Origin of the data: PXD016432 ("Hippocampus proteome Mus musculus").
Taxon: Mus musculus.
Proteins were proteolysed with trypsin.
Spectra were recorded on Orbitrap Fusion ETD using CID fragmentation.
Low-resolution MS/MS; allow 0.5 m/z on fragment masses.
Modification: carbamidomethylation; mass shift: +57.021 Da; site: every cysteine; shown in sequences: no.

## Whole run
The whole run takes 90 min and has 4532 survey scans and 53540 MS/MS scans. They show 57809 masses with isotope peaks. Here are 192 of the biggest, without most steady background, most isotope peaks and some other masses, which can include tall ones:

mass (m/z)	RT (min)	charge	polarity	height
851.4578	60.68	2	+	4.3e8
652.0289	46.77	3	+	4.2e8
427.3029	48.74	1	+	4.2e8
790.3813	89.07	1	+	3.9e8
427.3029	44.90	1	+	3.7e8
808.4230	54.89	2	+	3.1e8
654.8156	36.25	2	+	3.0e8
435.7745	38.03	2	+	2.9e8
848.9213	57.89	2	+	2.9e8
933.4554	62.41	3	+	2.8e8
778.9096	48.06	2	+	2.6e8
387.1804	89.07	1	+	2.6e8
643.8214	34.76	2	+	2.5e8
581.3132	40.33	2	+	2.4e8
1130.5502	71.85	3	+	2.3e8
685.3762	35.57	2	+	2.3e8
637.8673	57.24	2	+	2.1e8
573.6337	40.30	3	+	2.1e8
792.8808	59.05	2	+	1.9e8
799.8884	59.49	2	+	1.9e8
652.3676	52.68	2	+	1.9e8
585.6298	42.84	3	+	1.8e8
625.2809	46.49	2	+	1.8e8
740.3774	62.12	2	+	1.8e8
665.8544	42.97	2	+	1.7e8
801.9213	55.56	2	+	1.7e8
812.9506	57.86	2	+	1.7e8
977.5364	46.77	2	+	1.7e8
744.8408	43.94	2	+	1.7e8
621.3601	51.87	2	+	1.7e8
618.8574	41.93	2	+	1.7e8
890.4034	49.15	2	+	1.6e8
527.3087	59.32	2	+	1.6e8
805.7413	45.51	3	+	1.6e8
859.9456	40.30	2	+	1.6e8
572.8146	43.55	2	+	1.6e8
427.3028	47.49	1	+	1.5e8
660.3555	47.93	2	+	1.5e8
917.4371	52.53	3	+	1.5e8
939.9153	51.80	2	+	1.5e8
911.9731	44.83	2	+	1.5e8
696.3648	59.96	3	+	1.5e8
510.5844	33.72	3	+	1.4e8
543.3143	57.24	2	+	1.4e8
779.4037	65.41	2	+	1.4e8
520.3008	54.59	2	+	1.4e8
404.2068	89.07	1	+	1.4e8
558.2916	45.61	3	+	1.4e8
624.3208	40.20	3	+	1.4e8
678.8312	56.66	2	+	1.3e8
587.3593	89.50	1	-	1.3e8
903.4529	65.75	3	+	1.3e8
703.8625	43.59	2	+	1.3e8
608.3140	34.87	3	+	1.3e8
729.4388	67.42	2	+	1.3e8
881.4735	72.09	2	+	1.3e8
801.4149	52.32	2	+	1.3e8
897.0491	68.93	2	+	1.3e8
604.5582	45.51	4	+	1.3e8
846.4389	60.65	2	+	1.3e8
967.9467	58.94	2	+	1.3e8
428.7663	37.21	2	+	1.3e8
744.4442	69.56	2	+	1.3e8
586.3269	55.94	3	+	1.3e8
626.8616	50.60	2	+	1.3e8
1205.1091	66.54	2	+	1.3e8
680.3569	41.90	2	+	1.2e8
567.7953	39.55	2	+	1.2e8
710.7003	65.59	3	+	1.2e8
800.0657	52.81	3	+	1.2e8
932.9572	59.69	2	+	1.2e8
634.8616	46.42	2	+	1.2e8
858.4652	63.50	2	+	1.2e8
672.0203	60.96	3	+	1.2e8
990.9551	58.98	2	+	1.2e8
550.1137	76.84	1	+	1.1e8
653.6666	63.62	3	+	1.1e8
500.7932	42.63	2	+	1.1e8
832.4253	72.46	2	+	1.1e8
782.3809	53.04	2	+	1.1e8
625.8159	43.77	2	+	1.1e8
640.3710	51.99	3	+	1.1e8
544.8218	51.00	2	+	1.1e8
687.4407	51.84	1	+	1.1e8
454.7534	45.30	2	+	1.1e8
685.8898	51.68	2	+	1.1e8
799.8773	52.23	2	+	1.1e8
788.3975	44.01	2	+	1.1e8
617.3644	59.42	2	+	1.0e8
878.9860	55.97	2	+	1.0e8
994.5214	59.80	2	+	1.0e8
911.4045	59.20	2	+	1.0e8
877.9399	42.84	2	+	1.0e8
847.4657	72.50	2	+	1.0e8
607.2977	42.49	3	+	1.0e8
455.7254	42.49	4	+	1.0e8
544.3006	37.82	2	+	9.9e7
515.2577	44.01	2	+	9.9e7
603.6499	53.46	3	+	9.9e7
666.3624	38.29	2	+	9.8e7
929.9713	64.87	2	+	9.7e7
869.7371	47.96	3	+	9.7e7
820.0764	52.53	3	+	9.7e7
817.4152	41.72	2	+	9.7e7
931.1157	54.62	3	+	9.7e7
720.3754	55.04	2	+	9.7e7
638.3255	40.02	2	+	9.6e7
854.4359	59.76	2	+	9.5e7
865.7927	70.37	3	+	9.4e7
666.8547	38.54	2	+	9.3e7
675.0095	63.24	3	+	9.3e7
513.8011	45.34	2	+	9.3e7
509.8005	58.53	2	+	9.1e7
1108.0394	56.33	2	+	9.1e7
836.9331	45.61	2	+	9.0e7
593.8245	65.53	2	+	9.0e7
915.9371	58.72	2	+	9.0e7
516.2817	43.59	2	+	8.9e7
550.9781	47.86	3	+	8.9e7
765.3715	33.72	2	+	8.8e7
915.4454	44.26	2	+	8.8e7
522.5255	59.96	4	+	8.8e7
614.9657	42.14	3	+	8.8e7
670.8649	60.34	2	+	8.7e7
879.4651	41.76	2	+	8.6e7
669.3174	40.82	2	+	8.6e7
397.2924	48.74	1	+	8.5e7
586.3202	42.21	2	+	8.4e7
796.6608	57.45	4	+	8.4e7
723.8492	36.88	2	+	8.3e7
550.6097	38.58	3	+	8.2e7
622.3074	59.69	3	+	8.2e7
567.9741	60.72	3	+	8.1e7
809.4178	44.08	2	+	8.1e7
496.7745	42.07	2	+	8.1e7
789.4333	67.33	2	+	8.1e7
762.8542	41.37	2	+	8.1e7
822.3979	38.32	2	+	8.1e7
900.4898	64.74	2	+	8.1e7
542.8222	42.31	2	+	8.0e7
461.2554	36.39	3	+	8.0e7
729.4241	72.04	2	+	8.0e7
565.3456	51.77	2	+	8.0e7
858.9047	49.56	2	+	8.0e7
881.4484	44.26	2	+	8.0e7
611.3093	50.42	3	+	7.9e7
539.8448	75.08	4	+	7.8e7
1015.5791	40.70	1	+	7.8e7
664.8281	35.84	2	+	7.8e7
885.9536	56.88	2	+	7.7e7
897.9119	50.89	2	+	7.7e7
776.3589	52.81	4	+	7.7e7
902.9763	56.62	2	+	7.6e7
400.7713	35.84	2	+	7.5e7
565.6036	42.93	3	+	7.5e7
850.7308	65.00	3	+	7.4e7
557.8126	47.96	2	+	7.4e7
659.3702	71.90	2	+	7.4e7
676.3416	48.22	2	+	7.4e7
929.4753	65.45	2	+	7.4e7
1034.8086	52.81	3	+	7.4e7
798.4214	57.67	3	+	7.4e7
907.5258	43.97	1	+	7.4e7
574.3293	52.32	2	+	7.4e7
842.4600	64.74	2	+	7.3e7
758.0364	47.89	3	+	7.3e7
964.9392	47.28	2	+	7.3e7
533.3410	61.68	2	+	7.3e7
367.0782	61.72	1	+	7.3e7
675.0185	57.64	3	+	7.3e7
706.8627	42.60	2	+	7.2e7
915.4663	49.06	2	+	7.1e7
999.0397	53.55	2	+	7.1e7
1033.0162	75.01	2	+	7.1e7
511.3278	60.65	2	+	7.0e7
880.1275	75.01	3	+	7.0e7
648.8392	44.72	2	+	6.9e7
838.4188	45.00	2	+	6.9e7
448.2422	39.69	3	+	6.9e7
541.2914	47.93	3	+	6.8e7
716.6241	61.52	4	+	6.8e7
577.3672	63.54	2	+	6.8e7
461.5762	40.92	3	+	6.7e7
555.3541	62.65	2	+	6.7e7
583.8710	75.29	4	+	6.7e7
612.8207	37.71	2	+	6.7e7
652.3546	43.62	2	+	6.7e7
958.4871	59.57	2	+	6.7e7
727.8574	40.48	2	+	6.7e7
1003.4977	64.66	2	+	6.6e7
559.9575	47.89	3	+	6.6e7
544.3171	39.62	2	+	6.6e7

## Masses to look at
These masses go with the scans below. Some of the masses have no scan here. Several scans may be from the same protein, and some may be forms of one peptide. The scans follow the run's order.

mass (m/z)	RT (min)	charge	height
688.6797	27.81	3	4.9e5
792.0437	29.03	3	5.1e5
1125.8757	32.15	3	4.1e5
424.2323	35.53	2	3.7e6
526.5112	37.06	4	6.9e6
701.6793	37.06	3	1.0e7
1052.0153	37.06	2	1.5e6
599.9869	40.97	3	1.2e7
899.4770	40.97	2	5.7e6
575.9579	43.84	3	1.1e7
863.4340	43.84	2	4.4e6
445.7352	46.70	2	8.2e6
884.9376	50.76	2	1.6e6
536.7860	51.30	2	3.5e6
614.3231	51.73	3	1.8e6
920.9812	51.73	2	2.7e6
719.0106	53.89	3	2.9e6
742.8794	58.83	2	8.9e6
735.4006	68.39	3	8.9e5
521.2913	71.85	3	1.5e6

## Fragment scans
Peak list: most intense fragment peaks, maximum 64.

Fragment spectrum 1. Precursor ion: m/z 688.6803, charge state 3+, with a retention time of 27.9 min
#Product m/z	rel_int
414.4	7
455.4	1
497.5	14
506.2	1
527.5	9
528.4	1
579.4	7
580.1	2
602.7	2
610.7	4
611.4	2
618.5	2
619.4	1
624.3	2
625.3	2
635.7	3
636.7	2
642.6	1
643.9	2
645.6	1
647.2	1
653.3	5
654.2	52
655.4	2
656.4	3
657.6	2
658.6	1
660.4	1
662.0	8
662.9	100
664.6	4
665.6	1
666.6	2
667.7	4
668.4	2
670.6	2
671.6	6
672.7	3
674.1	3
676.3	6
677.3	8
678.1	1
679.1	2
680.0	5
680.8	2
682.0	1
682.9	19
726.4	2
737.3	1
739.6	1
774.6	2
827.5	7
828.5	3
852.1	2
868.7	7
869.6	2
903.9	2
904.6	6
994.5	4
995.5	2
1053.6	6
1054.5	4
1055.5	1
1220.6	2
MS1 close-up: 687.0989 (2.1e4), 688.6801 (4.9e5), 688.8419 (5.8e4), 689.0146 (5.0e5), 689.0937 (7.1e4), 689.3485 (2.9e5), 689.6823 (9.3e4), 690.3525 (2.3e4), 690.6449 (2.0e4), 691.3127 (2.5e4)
Fragment ions:
m/z 827.5: y8
m/z 414.4: y8++
m/z 1053.6: y10
m/z 527.5: y10++
m/z 662.0: y13++
m/z 868.7: y17++
m/z 667.7: b13++
m/z 497.5: b10-H2O++
m/z 682.9: parent-H2O+++
m/z 828.5: y8 isotope
m/z 1054.5: y10 isotope
Putative peptide: QEAPSTKGPDPEPTQPGTVK (fairly confident, 90%)

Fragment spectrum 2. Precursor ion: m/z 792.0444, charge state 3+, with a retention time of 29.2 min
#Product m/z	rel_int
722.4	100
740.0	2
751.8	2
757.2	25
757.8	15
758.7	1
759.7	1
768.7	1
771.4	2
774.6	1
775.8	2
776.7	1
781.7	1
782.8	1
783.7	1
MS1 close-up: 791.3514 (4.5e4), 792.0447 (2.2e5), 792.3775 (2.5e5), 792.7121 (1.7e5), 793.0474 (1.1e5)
Fragment ions:
m/z 722.4: y6
Putative peptide: HEVQLDM[Oxidation]EPQGCLVAEVTFR (tentative, 60%)

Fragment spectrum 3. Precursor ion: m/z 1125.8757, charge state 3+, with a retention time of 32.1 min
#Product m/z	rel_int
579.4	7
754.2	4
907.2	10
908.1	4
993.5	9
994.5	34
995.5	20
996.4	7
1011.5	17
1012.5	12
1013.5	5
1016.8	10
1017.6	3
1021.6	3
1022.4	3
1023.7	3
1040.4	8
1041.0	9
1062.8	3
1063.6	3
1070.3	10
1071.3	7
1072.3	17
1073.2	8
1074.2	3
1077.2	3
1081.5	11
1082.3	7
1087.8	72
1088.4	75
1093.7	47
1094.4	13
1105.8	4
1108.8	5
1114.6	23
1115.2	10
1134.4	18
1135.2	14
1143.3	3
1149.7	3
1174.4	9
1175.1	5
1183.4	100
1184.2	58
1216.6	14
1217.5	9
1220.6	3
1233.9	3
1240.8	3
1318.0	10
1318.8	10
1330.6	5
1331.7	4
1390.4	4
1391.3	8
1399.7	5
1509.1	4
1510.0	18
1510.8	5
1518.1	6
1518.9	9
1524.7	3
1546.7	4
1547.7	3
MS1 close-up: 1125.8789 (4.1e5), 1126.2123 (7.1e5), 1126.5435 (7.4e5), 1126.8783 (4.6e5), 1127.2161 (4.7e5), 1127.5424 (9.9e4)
Compared with scan 1, the neutral mass is about 1311.59 Da heavier. Moved by the same mass, divided by the ion's charge: scan 1's y8++ to 1070.3 (y21++ here), y10++ to 1183.4 (y23++ here), y13++ to 1318.0 (y26++ here).
Fragment ions:
m/z 579.4: y5
m/z 1022.4: y10
m/z 1216.6: y12
m/z 1330.6: y13
m/z 907.2: y18++
m/z 1070.3: y21++
m/z 1183.4: y23++
m/z 1318.0: y26++
m/z 1016.8: y30+++
m/z 1040.4: y31+++
m/z 1011.5: b10
m/z 1023.7: b20++
m/z 993.5: b10-H2O
m/z 994.5: b10-NH3
m/z 1220.6: b12-NH3
m/z 1546.7: b15-NH3
m/z 1518.1: b31-H3PO4++
m/z 1134.4: y23-H3PO4++ or y22++
m/z 1093.7: parent-H3PO4+++
m/z 995.5: b10-NH3 isotope
m/z 1012.5: b10 isotope
m/z 1217.5: y12 isotope
m/z 1331.7: y13 isotope
m/z 1547.7: b15-NH3 isotope
Putative peptide: QEAPSTKGPDPEPTQPGTVKNPPEAATAPAS[Phospho]PK (leaning, 80%)

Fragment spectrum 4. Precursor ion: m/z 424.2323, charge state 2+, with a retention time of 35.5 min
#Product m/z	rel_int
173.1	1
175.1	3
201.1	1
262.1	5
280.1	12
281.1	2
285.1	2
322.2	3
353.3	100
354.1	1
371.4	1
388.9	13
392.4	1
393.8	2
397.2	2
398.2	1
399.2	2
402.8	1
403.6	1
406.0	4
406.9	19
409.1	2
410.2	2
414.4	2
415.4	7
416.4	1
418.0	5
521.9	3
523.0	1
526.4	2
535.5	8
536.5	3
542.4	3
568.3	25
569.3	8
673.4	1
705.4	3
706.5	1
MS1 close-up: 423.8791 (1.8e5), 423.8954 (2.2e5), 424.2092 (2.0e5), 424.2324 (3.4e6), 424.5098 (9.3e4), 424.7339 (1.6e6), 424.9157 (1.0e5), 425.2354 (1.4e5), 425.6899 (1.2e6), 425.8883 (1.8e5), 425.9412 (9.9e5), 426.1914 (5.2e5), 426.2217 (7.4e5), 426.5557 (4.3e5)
Fragment ions:
m/z 175.1: y1
m/z 322.2: y2
m/z 568.3: y4
m/z 705.4: y5
m/z 353.3: y5++
m/z 388.9: y6++
m/z 280.1: b3
m/z 526.4: b5
m/z 262.1: b3-H2O
m/z 415.4: parent-H2O++
m/z 569.3: y4 isotope
m/z 706.5: y5 isotope
Putative peptide: AAHFVFR (confident, 98%)

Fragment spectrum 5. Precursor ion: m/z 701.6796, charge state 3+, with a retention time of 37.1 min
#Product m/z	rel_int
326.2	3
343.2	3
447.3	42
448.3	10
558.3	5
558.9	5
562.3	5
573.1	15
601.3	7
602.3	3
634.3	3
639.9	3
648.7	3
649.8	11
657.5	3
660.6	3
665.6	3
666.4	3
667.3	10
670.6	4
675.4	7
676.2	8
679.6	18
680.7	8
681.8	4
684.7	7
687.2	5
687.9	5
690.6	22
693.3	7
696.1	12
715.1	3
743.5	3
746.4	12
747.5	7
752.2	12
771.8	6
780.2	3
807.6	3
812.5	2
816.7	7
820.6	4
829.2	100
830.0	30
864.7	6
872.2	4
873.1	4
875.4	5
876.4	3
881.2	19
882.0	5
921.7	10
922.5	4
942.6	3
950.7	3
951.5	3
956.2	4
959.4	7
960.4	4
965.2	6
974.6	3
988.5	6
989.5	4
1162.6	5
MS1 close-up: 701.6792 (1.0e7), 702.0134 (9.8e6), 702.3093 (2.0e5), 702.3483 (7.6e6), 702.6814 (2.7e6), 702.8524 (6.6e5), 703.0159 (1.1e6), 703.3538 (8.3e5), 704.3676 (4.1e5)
Fragment ions:
m/z 447.3: y4
m/z 562.3: y5
m/z 675.4: y6
m/z 746.4: y7
m/z 875.4: y8
m/z 988.5: y9
m/z 573.1: y10++
m/z 687.9: y12++
m/z 752.2: y13++
m/z 881.2: y15++
m/z 343.2: b2
m/z 601.3: b4
m/z 959.4: b7
m/z 558.3: b8++
m/z 715.1: b11++
m/z 829.2: b13++
m/z 864.7: b14++
m/z 921.7: b15++
m/z 326.2: b2-NH3
m/z 679.6: b10++ or y12-NH3++
m/z 696.1: parent-H2O+++
m/z 448.3: y4 isotope
m/z 602.3: b4 isotope
m/z 747.5: y7 isotope
m/z 876.4: y8 isotope
m/z 960.4: b7 isotope
m/z 989.5: y9 isotope
Putative peptide: WREEQTERLEALDANSR (confident, 99%)

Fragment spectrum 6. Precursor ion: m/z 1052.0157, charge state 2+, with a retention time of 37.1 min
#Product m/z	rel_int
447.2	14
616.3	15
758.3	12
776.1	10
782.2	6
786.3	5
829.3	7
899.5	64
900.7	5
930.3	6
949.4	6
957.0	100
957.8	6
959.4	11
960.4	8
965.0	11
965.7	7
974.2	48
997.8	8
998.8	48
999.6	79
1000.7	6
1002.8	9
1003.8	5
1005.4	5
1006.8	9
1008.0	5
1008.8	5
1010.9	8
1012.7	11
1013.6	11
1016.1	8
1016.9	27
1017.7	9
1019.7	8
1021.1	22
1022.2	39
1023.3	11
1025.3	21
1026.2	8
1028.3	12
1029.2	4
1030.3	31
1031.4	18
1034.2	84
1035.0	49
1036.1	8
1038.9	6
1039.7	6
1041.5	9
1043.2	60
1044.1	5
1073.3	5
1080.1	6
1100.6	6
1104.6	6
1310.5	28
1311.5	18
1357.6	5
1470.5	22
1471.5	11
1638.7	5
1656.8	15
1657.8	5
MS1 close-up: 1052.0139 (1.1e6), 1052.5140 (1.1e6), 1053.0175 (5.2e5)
Fragment ions:
m/z 447.2: y4
m/z 959.4: b7
m/z 1656.8: b13
m/z 965.0: b16++
m/z 1638.7: b13-H2O
m/z 1043.2: parent-H2O++
m/z 960.4: b7 isotope
m/z 1657.8: b13 isotope
Putative peptide: WREEQTERLEALDANSR (fairly confident, 90%)

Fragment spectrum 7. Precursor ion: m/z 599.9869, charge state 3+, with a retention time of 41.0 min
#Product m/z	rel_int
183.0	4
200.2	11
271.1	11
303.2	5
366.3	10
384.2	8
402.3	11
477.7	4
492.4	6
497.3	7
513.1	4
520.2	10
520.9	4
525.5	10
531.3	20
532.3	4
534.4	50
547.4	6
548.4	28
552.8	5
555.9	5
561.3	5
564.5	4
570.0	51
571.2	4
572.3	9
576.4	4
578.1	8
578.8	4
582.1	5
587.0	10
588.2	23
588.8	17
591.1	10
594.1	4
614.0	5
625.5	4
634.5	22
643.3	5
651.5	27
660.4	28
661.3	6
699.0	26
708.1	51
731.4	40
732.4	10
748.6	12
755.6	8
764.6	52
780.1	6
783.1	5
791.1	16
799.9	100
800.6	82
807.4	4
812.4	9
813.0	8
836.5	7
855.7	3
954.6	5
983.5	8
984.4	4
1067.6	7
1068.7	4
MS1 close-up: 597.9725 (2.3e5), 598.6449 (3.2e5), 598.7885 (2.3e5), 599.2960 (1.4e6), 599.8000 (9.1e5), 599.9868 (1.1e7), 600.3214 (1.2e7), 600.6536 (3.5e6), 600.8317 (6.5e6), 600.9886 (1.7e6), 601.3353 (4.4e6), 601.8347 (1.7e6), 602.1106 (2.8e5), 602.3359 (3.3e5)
Fragment ions:
m/z 303.2: y2
m/z 402.3: y3
m/z 531.3: y4
m/z 660.4: y5
m/z 731.4: y6
m/z 587.0: y10++
m/z 651.5: y11++
m/z 708.1: y12++
m/z 764.6: y13++
m/z 799.9: y14++
m/z 200.2: b2
m/z 271.1: b3
m/z 497.3: b5
m/z 954.6: b9
m/z 477.7: b9++
m/z 1067.6: b10
m/z 534.4: b10++
m/z 570.0: b11++
m/z 634.5: b12++
m/z 748.6: b14++
m/z 812.4: b15++
m/z 791.1: y14-H2O++
m/z 183.0: b2-NH3
m/z 525.5: b10-H2O++
m/z 366.3: b4-H2O or y6++
m/z 699.0: b13++ or y12-H2O++
m/z 532.3: y4 isotope
m/z 661.3: y5 isotope
m/z 732.4: y6 isotope
m/z 1068.7: b10 isotope
Putative peptide: AQALLERDGLAEEVQR (confident, 99%)

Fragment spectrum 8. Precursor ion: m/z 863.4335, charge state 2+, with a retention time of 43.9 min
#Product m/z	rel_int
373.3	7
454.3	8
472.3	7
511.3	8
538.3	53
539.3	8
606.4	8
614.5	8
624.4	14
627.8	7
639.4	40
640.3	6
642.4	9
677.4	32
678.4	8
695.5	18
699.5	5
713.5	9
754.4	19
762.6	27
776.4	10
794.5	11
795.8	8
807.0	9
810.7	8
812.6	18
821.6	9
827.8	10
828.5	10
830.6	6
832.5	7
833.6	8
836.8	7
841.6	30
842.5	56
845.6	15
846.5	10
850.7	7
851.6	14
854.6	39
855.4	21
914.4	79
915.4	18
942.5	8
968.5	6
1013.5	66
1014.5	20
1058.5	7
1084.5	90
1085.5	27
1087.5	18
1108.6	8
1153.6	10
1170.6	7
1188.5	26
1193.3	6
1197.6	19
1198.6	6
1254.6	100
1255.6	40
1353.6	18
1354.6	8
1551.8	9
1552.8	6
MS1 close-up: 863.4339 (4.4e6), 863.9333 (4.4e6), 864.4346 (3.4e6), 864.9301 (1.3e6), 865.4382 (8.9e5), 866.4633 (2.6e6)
Fragment ions:
m/z 538.3: y4
m/z 639.4: y5
m/z 754.4: y6
m/z 914.4: y7
m/z 1013.5: y8
m/z 1084.5: y9
m/z 1197.6: y10
m/z 1254.6: y11
m/z 627.8: y11++
m/z 1353.6: y12
m/z 677.4: y12++
m/z 762.6: y14++
m/z 373.3: b4
m/z 472.3: b5
m/z 642.4: b7
m/z 713.5: b8
m/z 812.6: b9
m/z 1087.5: b11
m/z 1188.5: b12
m/z 1551.8: b15
m/z 776.4: b15++
m/z 454.3: b5-H2O
m/z 511.3: b6-H2O
m/z 624.4: b7-H2O
m/z 695.5: b8-H2O
m/z 794.5: b9-H2O
m/z 1170.6: b12-H2O
m/z 614.5: a7
m/z 854.6: parent-H2O++
m/z 539.3: y4 isotope
m/z 640.3: y5 isotope
m/z 915.4: y7 isotope
m/z 1014.5: y8 isotope
m/z 1085.5: y9 isotope
m/z 1198.6: y10 isotope
m/z 1255.6: y11 isotope
m/z 1354.6: y12 isotope
m/z 1552.8: b15 isotope
Putative peptide: TTGLVGLAVCDTPHER (confident, 99%)

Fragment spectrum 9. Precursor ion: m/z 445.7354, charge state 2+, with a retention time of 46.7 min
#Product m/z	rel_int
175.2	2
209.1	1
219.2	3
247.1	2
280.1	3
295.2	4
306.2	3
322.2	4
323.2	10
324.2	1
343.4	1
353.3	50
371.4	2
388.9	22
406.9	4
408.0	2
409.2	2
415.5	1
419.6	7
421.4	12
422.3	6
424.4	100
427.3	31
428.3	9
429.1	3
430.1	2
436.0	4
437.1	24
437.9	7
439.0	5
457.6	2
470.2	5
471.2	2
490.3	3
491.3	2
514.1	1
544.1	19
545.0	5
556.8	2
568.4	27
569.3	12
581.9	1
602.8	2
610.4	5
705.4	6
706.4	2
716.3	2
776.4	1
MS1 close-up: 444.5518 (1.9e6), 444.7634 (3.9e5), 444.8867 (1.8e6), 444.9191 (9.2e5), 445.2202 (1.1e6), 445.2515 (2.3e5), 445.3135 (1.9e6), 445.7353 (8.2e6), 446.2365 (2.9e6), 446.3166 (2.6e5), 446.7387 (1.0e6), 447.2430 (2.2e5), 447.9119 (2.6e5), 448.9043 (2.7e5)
Compared with scan 4, this peptide measures about 43.01 Da heavier. Recurring here: scan 4's y1, y2, y4, y5, y5++ and y6++. Moved by the same mass: that scan's b3 to 323.2, b5 to 569.3.
Fragment ions:
m/z 175.2: y1
m/z 322.2: y2
m/z 421.4: y3
m/z 568.4: y4
m/z 705.4: y5
m/z 353.3: y5++
m/z 388.9: y6++
m/z 323.2: b3
m/z 470.2: b4
m/z 569.3: b5
m/z 295.2: a3
m/z 471.2: b4 isotope
m/z 706.4: y5 isotope
Putative peptide: [Carbamyl]-AAHFVFR (fairly confident, 85%)

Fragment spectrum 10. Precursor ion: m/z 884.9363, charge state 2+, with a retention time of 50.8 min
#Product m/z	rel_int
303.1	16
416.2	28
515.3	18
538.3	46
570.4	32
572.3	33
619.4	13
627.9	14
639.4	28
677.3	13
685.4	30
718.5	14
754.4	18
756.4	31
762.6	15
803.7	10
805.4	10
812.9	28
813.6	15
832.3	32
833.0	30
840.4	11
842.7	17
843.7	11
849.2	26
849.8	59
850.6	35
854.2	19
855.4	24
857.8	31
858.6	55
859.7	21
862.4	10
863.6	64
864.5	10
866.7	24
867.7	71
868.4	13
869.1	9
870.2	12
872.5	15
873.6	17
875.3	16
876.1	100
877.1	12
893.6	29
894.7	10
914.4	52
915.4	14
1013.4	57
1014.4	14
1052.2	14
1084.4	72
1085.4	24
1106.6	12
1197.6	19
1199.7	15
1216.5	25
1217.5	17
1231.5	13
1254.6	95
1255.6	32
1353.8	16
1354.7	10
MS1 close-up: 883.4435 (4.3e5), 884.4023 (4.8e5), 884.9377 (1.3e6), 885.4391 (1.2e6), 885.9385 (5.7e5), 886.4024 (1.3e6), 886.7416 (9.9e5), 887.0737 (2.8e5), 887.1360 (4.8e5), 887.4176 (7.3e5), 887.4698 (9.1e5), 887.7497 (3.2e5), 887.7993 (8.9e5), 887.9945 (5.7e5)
Relative to scan 8, this peptide measures about 43.01 Da heavier. The peaks in common include scan 8's y8, y9, y10, y11, y11++, y12, y12++ and y14++. Moved by the same mass: that scan's b4 to 416.2, b5 to 515.3, b7 to 685.4, b8 to 756.4, b9 to 855.4.
Fragment ions:
m/z 538.3: y4
m/z 639.4: y5
m/z 754.4: y6
m/z 914.4: y7
m/z 1013.4: y8
m/z 1084.4: y9
m/z 1197.6: y10
m/z 1254.6: y11
m/z 627.9: y11++
m/z 1353.8: y12
m/z 677.3: y12++
m/z 762.6: y14++
m/z 812.9: y15++
m/z 303.1: b3
m/z 416.2: b4
m/z 515.3: b5
m/z 572.3: b6
m/z 685.4: b7
m/z 756.4: b8
m/z 855.4: b9
m/z 1231.5: b12
m/z 876.1: parent-H2O++
m/z 915.4: y7 isotope
m/z 1014.4: y8 isotope
m/z 1085.4: y9 isotope
m/z 1255.6: y11 isotope
m/z 1354.7: y12 isotope
Putative peptide: [Carbamyl]-TTGLVGLAVCDTPHER (fairly confident, 90%)

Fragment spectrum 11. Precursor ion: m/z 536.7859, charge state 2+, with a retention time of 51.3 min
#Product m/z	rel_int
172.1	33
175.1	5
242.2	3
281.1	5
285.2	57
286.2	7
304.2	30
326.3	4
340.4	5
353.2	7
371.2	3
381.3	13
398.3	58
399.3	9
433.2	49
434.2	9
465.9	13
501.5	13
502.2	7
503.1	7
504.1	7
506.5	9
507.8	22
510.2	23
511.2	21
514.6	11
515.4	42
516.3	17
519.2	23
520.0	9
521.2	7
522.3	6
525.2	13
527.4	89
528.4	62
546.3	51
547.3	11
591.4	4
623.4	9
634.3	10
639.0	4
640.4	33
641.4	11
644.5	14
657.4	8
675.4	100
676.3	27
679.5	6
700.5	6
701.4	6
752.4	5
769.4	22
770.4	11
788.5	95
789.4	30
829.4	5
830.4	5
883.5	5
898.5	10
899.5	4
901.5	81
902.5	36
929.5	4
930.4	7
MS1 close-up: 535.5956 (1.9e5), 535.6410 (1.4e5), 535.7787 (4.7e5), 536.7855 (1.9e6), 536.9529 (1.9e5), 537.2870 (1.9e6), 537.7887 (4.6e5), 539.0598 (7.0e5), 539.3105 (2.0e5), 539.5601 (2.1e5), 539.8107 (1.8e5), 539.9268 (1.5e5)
Fragment ions:
m/z 175.1: y1
m/z 304.2: y2
m/z 433.2: y3
m/z 546.3: y4
m/z 675.4: y5
m/z 788.5: y6
m/z 901.5: y7
m/z 172.1: b1
m/z 285.2: b2
m/z 398.3: b3
m/z 640.4: b5
m/z 769.4: b6
m/z 898.5: b7
m/z 657.4: y5-H2O
m/z 883.5: y7-H2O
m/z 381.3: b3-NH3
m/z 510.2: b4-NH3
m/z 623.4: b5-NH3
m/z 752.4: b6-NH3
m/z 399.3: b3 isotope
m/z 434.2: y3 isotope
m/z 547.3: y4 isotope
m/z 641.4: b5 isotope
m/z 676.3: y5 isotope
m/z 789.4: y6 isotope
m/z 899.5: b7 isotope
m/z 902.5: y7 isotope
Putative peptide: [Carbamyl]-QILELEER (fairly confident, 90%)

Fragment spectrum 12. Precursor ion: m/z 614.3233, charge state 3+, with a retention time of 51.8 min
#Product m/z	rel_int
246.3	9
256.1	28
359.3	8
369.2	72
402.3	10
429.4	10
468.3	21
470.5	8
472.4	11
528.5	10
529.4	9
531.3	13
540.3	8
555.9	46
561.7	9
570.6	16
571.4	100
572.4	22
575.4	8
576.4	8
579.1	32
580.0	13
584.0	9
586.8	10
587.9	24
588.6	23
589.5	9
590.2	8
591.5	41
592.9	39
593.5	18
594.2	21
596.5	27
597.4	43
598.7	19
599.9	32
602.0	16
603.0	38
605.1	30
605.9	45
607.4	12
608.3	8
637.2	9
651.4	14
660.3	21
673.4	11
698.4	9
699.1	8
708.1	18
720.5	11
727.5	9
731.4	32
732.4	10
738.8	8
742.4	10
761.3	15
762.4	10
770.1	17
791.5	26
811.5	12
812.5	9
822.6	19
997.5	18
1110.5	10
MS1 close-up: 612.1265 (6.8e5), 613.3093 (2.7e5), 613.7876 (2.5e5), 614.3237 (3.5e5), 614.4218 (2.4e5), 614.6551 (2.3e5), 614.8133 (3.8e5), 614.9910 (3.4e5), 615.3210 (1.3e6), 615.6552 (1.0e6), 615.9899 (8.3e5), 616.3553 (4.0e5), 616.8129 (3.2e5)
Compared with scan 7, this peptide measures about 43.01 Da heavier. The peaks in common include scan 7's y3, y4, y5, y6, y10++ and y12++. Shifted by that mass, divided by the ion's charge: that scan's b5 to 540.3, b9 to 997.5, b10 to 1110.5, b10++ to 555.9, b11++ to 591.5.
Fragment ions:
m/z 402.3: y3
m/z 531.3: y4
m/z 660.3: y5
m/z 731.4: y6
m/z 586.8: y10++
m/z 708.1: y12++
m/z 472.4: y12+++
m/z 540.3: b5
m/z 997.5: b9
m/z 1110.5: b10
m/z 555.9: b10++
m/z 591.5: b11++
m/z 720.5: b13++
m/z 770.1: b14++
m/z 651.4: y11++ or b6-H2O
m/z 732.4: y6 isotope
Putative peptide: [Carbamyl]-AQALLERDGLAEEVQR (leaning, 75%)

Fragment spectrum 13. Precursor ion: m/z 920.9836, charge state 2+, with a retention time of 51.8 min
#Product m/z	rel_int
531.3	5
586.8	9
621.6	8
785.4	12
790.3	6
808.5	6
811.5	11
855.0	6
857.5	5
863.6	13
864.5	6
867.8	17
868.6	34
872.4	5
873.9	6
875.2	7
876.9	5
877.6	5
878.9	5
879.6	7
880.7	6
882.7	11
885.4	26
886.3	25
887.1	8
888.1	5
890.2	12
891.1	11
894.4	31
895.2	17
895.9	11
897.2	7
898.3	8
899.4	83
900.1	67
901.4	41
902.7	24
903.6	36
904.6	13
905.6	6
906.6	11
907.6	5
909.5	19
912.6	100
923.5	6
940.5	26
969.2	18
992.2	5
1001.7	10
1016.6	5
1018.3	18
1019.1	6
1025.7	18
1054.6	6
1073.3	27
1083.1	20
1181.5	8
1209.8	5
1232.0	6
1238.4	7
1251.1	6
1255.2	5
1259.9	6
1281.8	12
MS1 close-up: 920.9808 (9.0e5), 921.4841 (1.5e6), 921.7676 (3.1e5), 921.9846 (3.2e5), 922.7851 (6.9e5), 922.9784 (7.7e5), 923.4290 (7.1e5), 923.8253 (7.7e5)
Fragment ions: no ion series assigned
Putative peptide: none found

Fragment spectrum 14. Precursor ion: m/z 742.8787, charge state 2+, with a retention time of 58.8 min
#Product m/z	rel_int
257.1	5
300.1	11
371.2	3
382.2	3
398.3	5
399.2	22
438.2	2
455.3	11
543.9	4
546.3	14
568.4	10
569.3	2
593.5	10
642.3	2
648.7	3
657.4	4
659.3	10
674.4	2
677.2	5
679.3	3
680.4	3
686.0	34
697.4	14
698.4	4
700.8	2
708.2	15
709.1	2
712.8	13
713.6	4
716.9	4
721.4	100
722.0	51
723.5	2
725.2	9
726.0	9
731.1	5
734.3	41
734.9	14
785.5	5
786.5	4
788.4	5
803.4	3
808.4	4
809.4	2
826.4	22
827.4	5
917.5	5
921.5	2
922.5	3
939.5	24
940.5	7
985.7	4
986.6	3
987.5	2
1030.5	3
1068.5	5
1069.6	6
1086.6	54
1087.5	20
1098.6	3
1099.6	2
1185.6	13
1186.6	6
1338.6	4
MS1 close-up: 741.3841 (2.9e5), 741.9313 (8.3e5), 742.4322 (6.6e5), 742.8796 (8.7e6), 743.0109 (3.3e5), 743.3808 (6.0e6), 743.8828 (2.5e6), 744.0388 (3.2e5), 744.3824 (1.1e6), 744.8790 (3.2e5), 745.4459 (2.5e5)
Fragment ions: no ion series assigned
Putative peptide: unassigned

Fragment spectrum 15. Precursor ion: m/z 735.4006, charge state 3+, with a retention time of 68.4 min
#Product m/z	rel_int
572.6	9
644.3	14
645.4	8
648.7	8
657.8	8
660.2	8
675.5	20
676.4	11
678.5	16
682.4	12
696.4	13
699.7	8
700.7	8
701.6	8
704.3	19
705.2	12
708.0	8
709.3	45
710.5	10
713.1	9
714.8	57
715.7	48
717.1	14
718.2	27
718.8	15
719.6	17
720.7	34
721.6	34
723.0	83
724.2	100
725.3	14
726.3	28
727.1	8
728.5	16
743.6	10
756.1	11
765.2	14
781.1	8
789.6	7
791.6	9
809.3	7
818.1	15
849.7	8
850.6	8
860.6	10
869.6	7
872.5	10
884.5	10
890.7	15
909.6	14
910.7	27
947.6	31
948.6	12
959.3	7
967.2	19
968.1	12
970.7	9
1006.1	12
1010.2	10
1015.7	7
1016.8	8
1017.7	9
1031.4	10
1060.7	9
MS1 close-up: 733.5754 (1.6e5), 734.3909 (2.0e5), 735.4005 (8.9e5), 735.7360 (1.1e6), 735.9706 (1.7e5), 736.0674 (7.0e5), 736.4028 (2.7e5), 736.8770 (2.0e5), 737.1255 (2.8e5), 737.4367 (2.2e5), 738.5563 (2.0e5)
Fragment ions:
m/z 644.3: y5
m/z 743.6: y6
m/z 890.7: y7
m/z 947.6: y8
m/z 1060.7: y9
m/z 818.1: y14++
m/z 1031.4: b9
m/z 657.8: b12++
m/z 781.1: b14++
m/z 1015.7: b18++
m/z 645.4: y5 isotope
m/z 948.6: y8 isotope
Putative peptide: [Carbamyl]-QVGNKTECALLGFVLDLKR (fairly confident, 85%)

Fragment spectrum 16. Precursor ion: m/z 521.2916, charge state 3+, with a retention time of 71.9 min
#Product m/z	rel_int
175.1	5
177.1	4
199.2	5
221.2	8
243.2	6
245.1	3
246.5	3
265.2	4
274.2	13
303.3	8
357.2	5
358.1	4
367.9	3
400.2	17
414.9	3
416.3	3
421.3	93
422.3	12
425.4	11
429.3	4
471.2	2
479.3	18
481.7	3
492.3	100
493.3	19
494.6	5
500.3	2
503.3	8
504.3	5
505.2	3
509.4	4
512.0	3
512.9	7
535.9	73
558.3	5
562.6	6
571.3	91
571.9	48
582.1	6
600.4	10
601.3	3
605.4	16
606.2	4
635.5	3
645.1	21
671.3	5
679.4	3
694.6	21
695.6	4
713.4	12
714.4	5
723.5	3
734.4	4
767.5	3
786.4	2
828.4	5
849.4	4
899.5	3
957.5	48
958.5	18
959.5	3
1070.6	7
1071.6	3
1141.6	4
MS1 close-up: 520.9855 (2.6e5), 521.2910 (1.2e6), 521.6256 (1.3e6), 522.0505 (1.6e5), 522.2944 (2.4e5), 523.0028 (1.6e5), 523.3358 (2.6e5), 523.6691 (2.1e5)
Fragment ions:
m/z 175.1: y1
m/z 274.2: y2
m/z 421.3: y3
m/z 492.3: y4
m/z 605.4: y5
m/z 734.4: y6
m/z 367.9: y6++
m/z 849.4: y7
m/z 425.4: y7++
m/z 481.7: y8++
m/z 400.2: b3
m/z 600.4: b5
m/z 713.4: b6
m/z 357.2: b6++
m/z 828.4: b7
m/z 414.9: b7++
m/z 957.5: b8
m/z 479.3: b8++
m/z 1070.6: b9
m/z 535.9: b9++
m/z 1141.6: b10
m/z 571.3: b10++
m/z 645.1: b11++
m/z 694.6: b12++
m/z 243.2: a2
m/z 422.3: y3 isotope
m/z 493.3: y4 isotope
m/z 601.3: b5 isotope
m/z 606.2: y5 isotope
m/z 714.4: b6 isotope
m/z 958.5: b8 isotope
m/z 1071.6: b9 isotope
Putative peptide: [Carbamyl]-KVESLLDELAFVR (leaning, 70%)

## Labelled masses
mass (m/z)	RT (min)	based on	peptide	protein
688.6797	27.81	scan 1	QEAPSTKGPDPEPTQPGTVK	Ncam1
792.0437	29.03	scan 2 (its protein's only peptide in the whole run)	HEVQLDM[Oxidation]EPQGCLVAEVTFR (uncertain)	Pkn1, if the peptide is right (rests on one peptide)
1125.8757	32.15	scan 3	QEAPSTKGPDPEPTQPGTVKNPPEAATAPAS[Phospho]PK (uncertain)	Ncam1, if the peptide is right
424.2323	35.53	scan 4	AAHFVFR	Ncam1
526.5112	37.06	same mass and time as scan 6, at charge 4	WREEQTERLEALDANSR	Clta
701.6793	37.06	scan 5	WREEQTERLEALDANSR	Clta
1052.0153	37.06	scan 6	WREEQTERLEALDANSR	Clta
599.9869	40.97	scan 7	AQALLERDGLAEEVQR	Ina
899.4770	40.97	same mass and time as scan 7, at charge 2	AQALLERDGLAEEVQR	Ina
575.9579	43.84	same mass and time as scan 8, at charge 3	TTGLVGLAVCDTPHER	Ndufa5
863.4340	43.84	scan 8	TTGLVGLAVCDTPHER	Ndufa5
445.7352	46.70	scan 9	[Carbamyl]-AAHFVFR	Ncam1
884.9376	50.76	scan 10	[Carbamyl]-TTGLVGLAVCDTPHER	Ndufa5
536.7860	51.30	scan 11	[Carbamyl]-QILELEER	Ina
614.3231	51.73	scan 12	[Carbamyl]-AQALLERDGLAEEVQR (uncertain)	Ina, if the peptide is right
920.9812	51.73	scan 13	unknown	-
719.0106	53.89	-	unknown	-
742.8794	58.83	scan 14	unknown	-
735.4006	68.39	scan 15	[Carbamyl]-QVGNKTECALLGFVLDLKR	Atp2b3
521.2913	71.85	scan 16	[Carbamyl]-KVESLLDELAFVR (uncertain)	Ina, if the peptide is right

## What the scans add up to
- Scans 1, 4 and 9: 2 peptides of Neural cell adhesion molecule 1 (Ncam1, P13595). These scans cover residues 685-691 and 975-994 of its 1115 residues. Scan 3 may belong here too.
- Scans 7 and 11: 2 peptides of Alpha-internexin (Ina, P46660). These scans cover residues 162-177 and 339-346 of its 501 residues. Scans 12 and 16 may belong here too.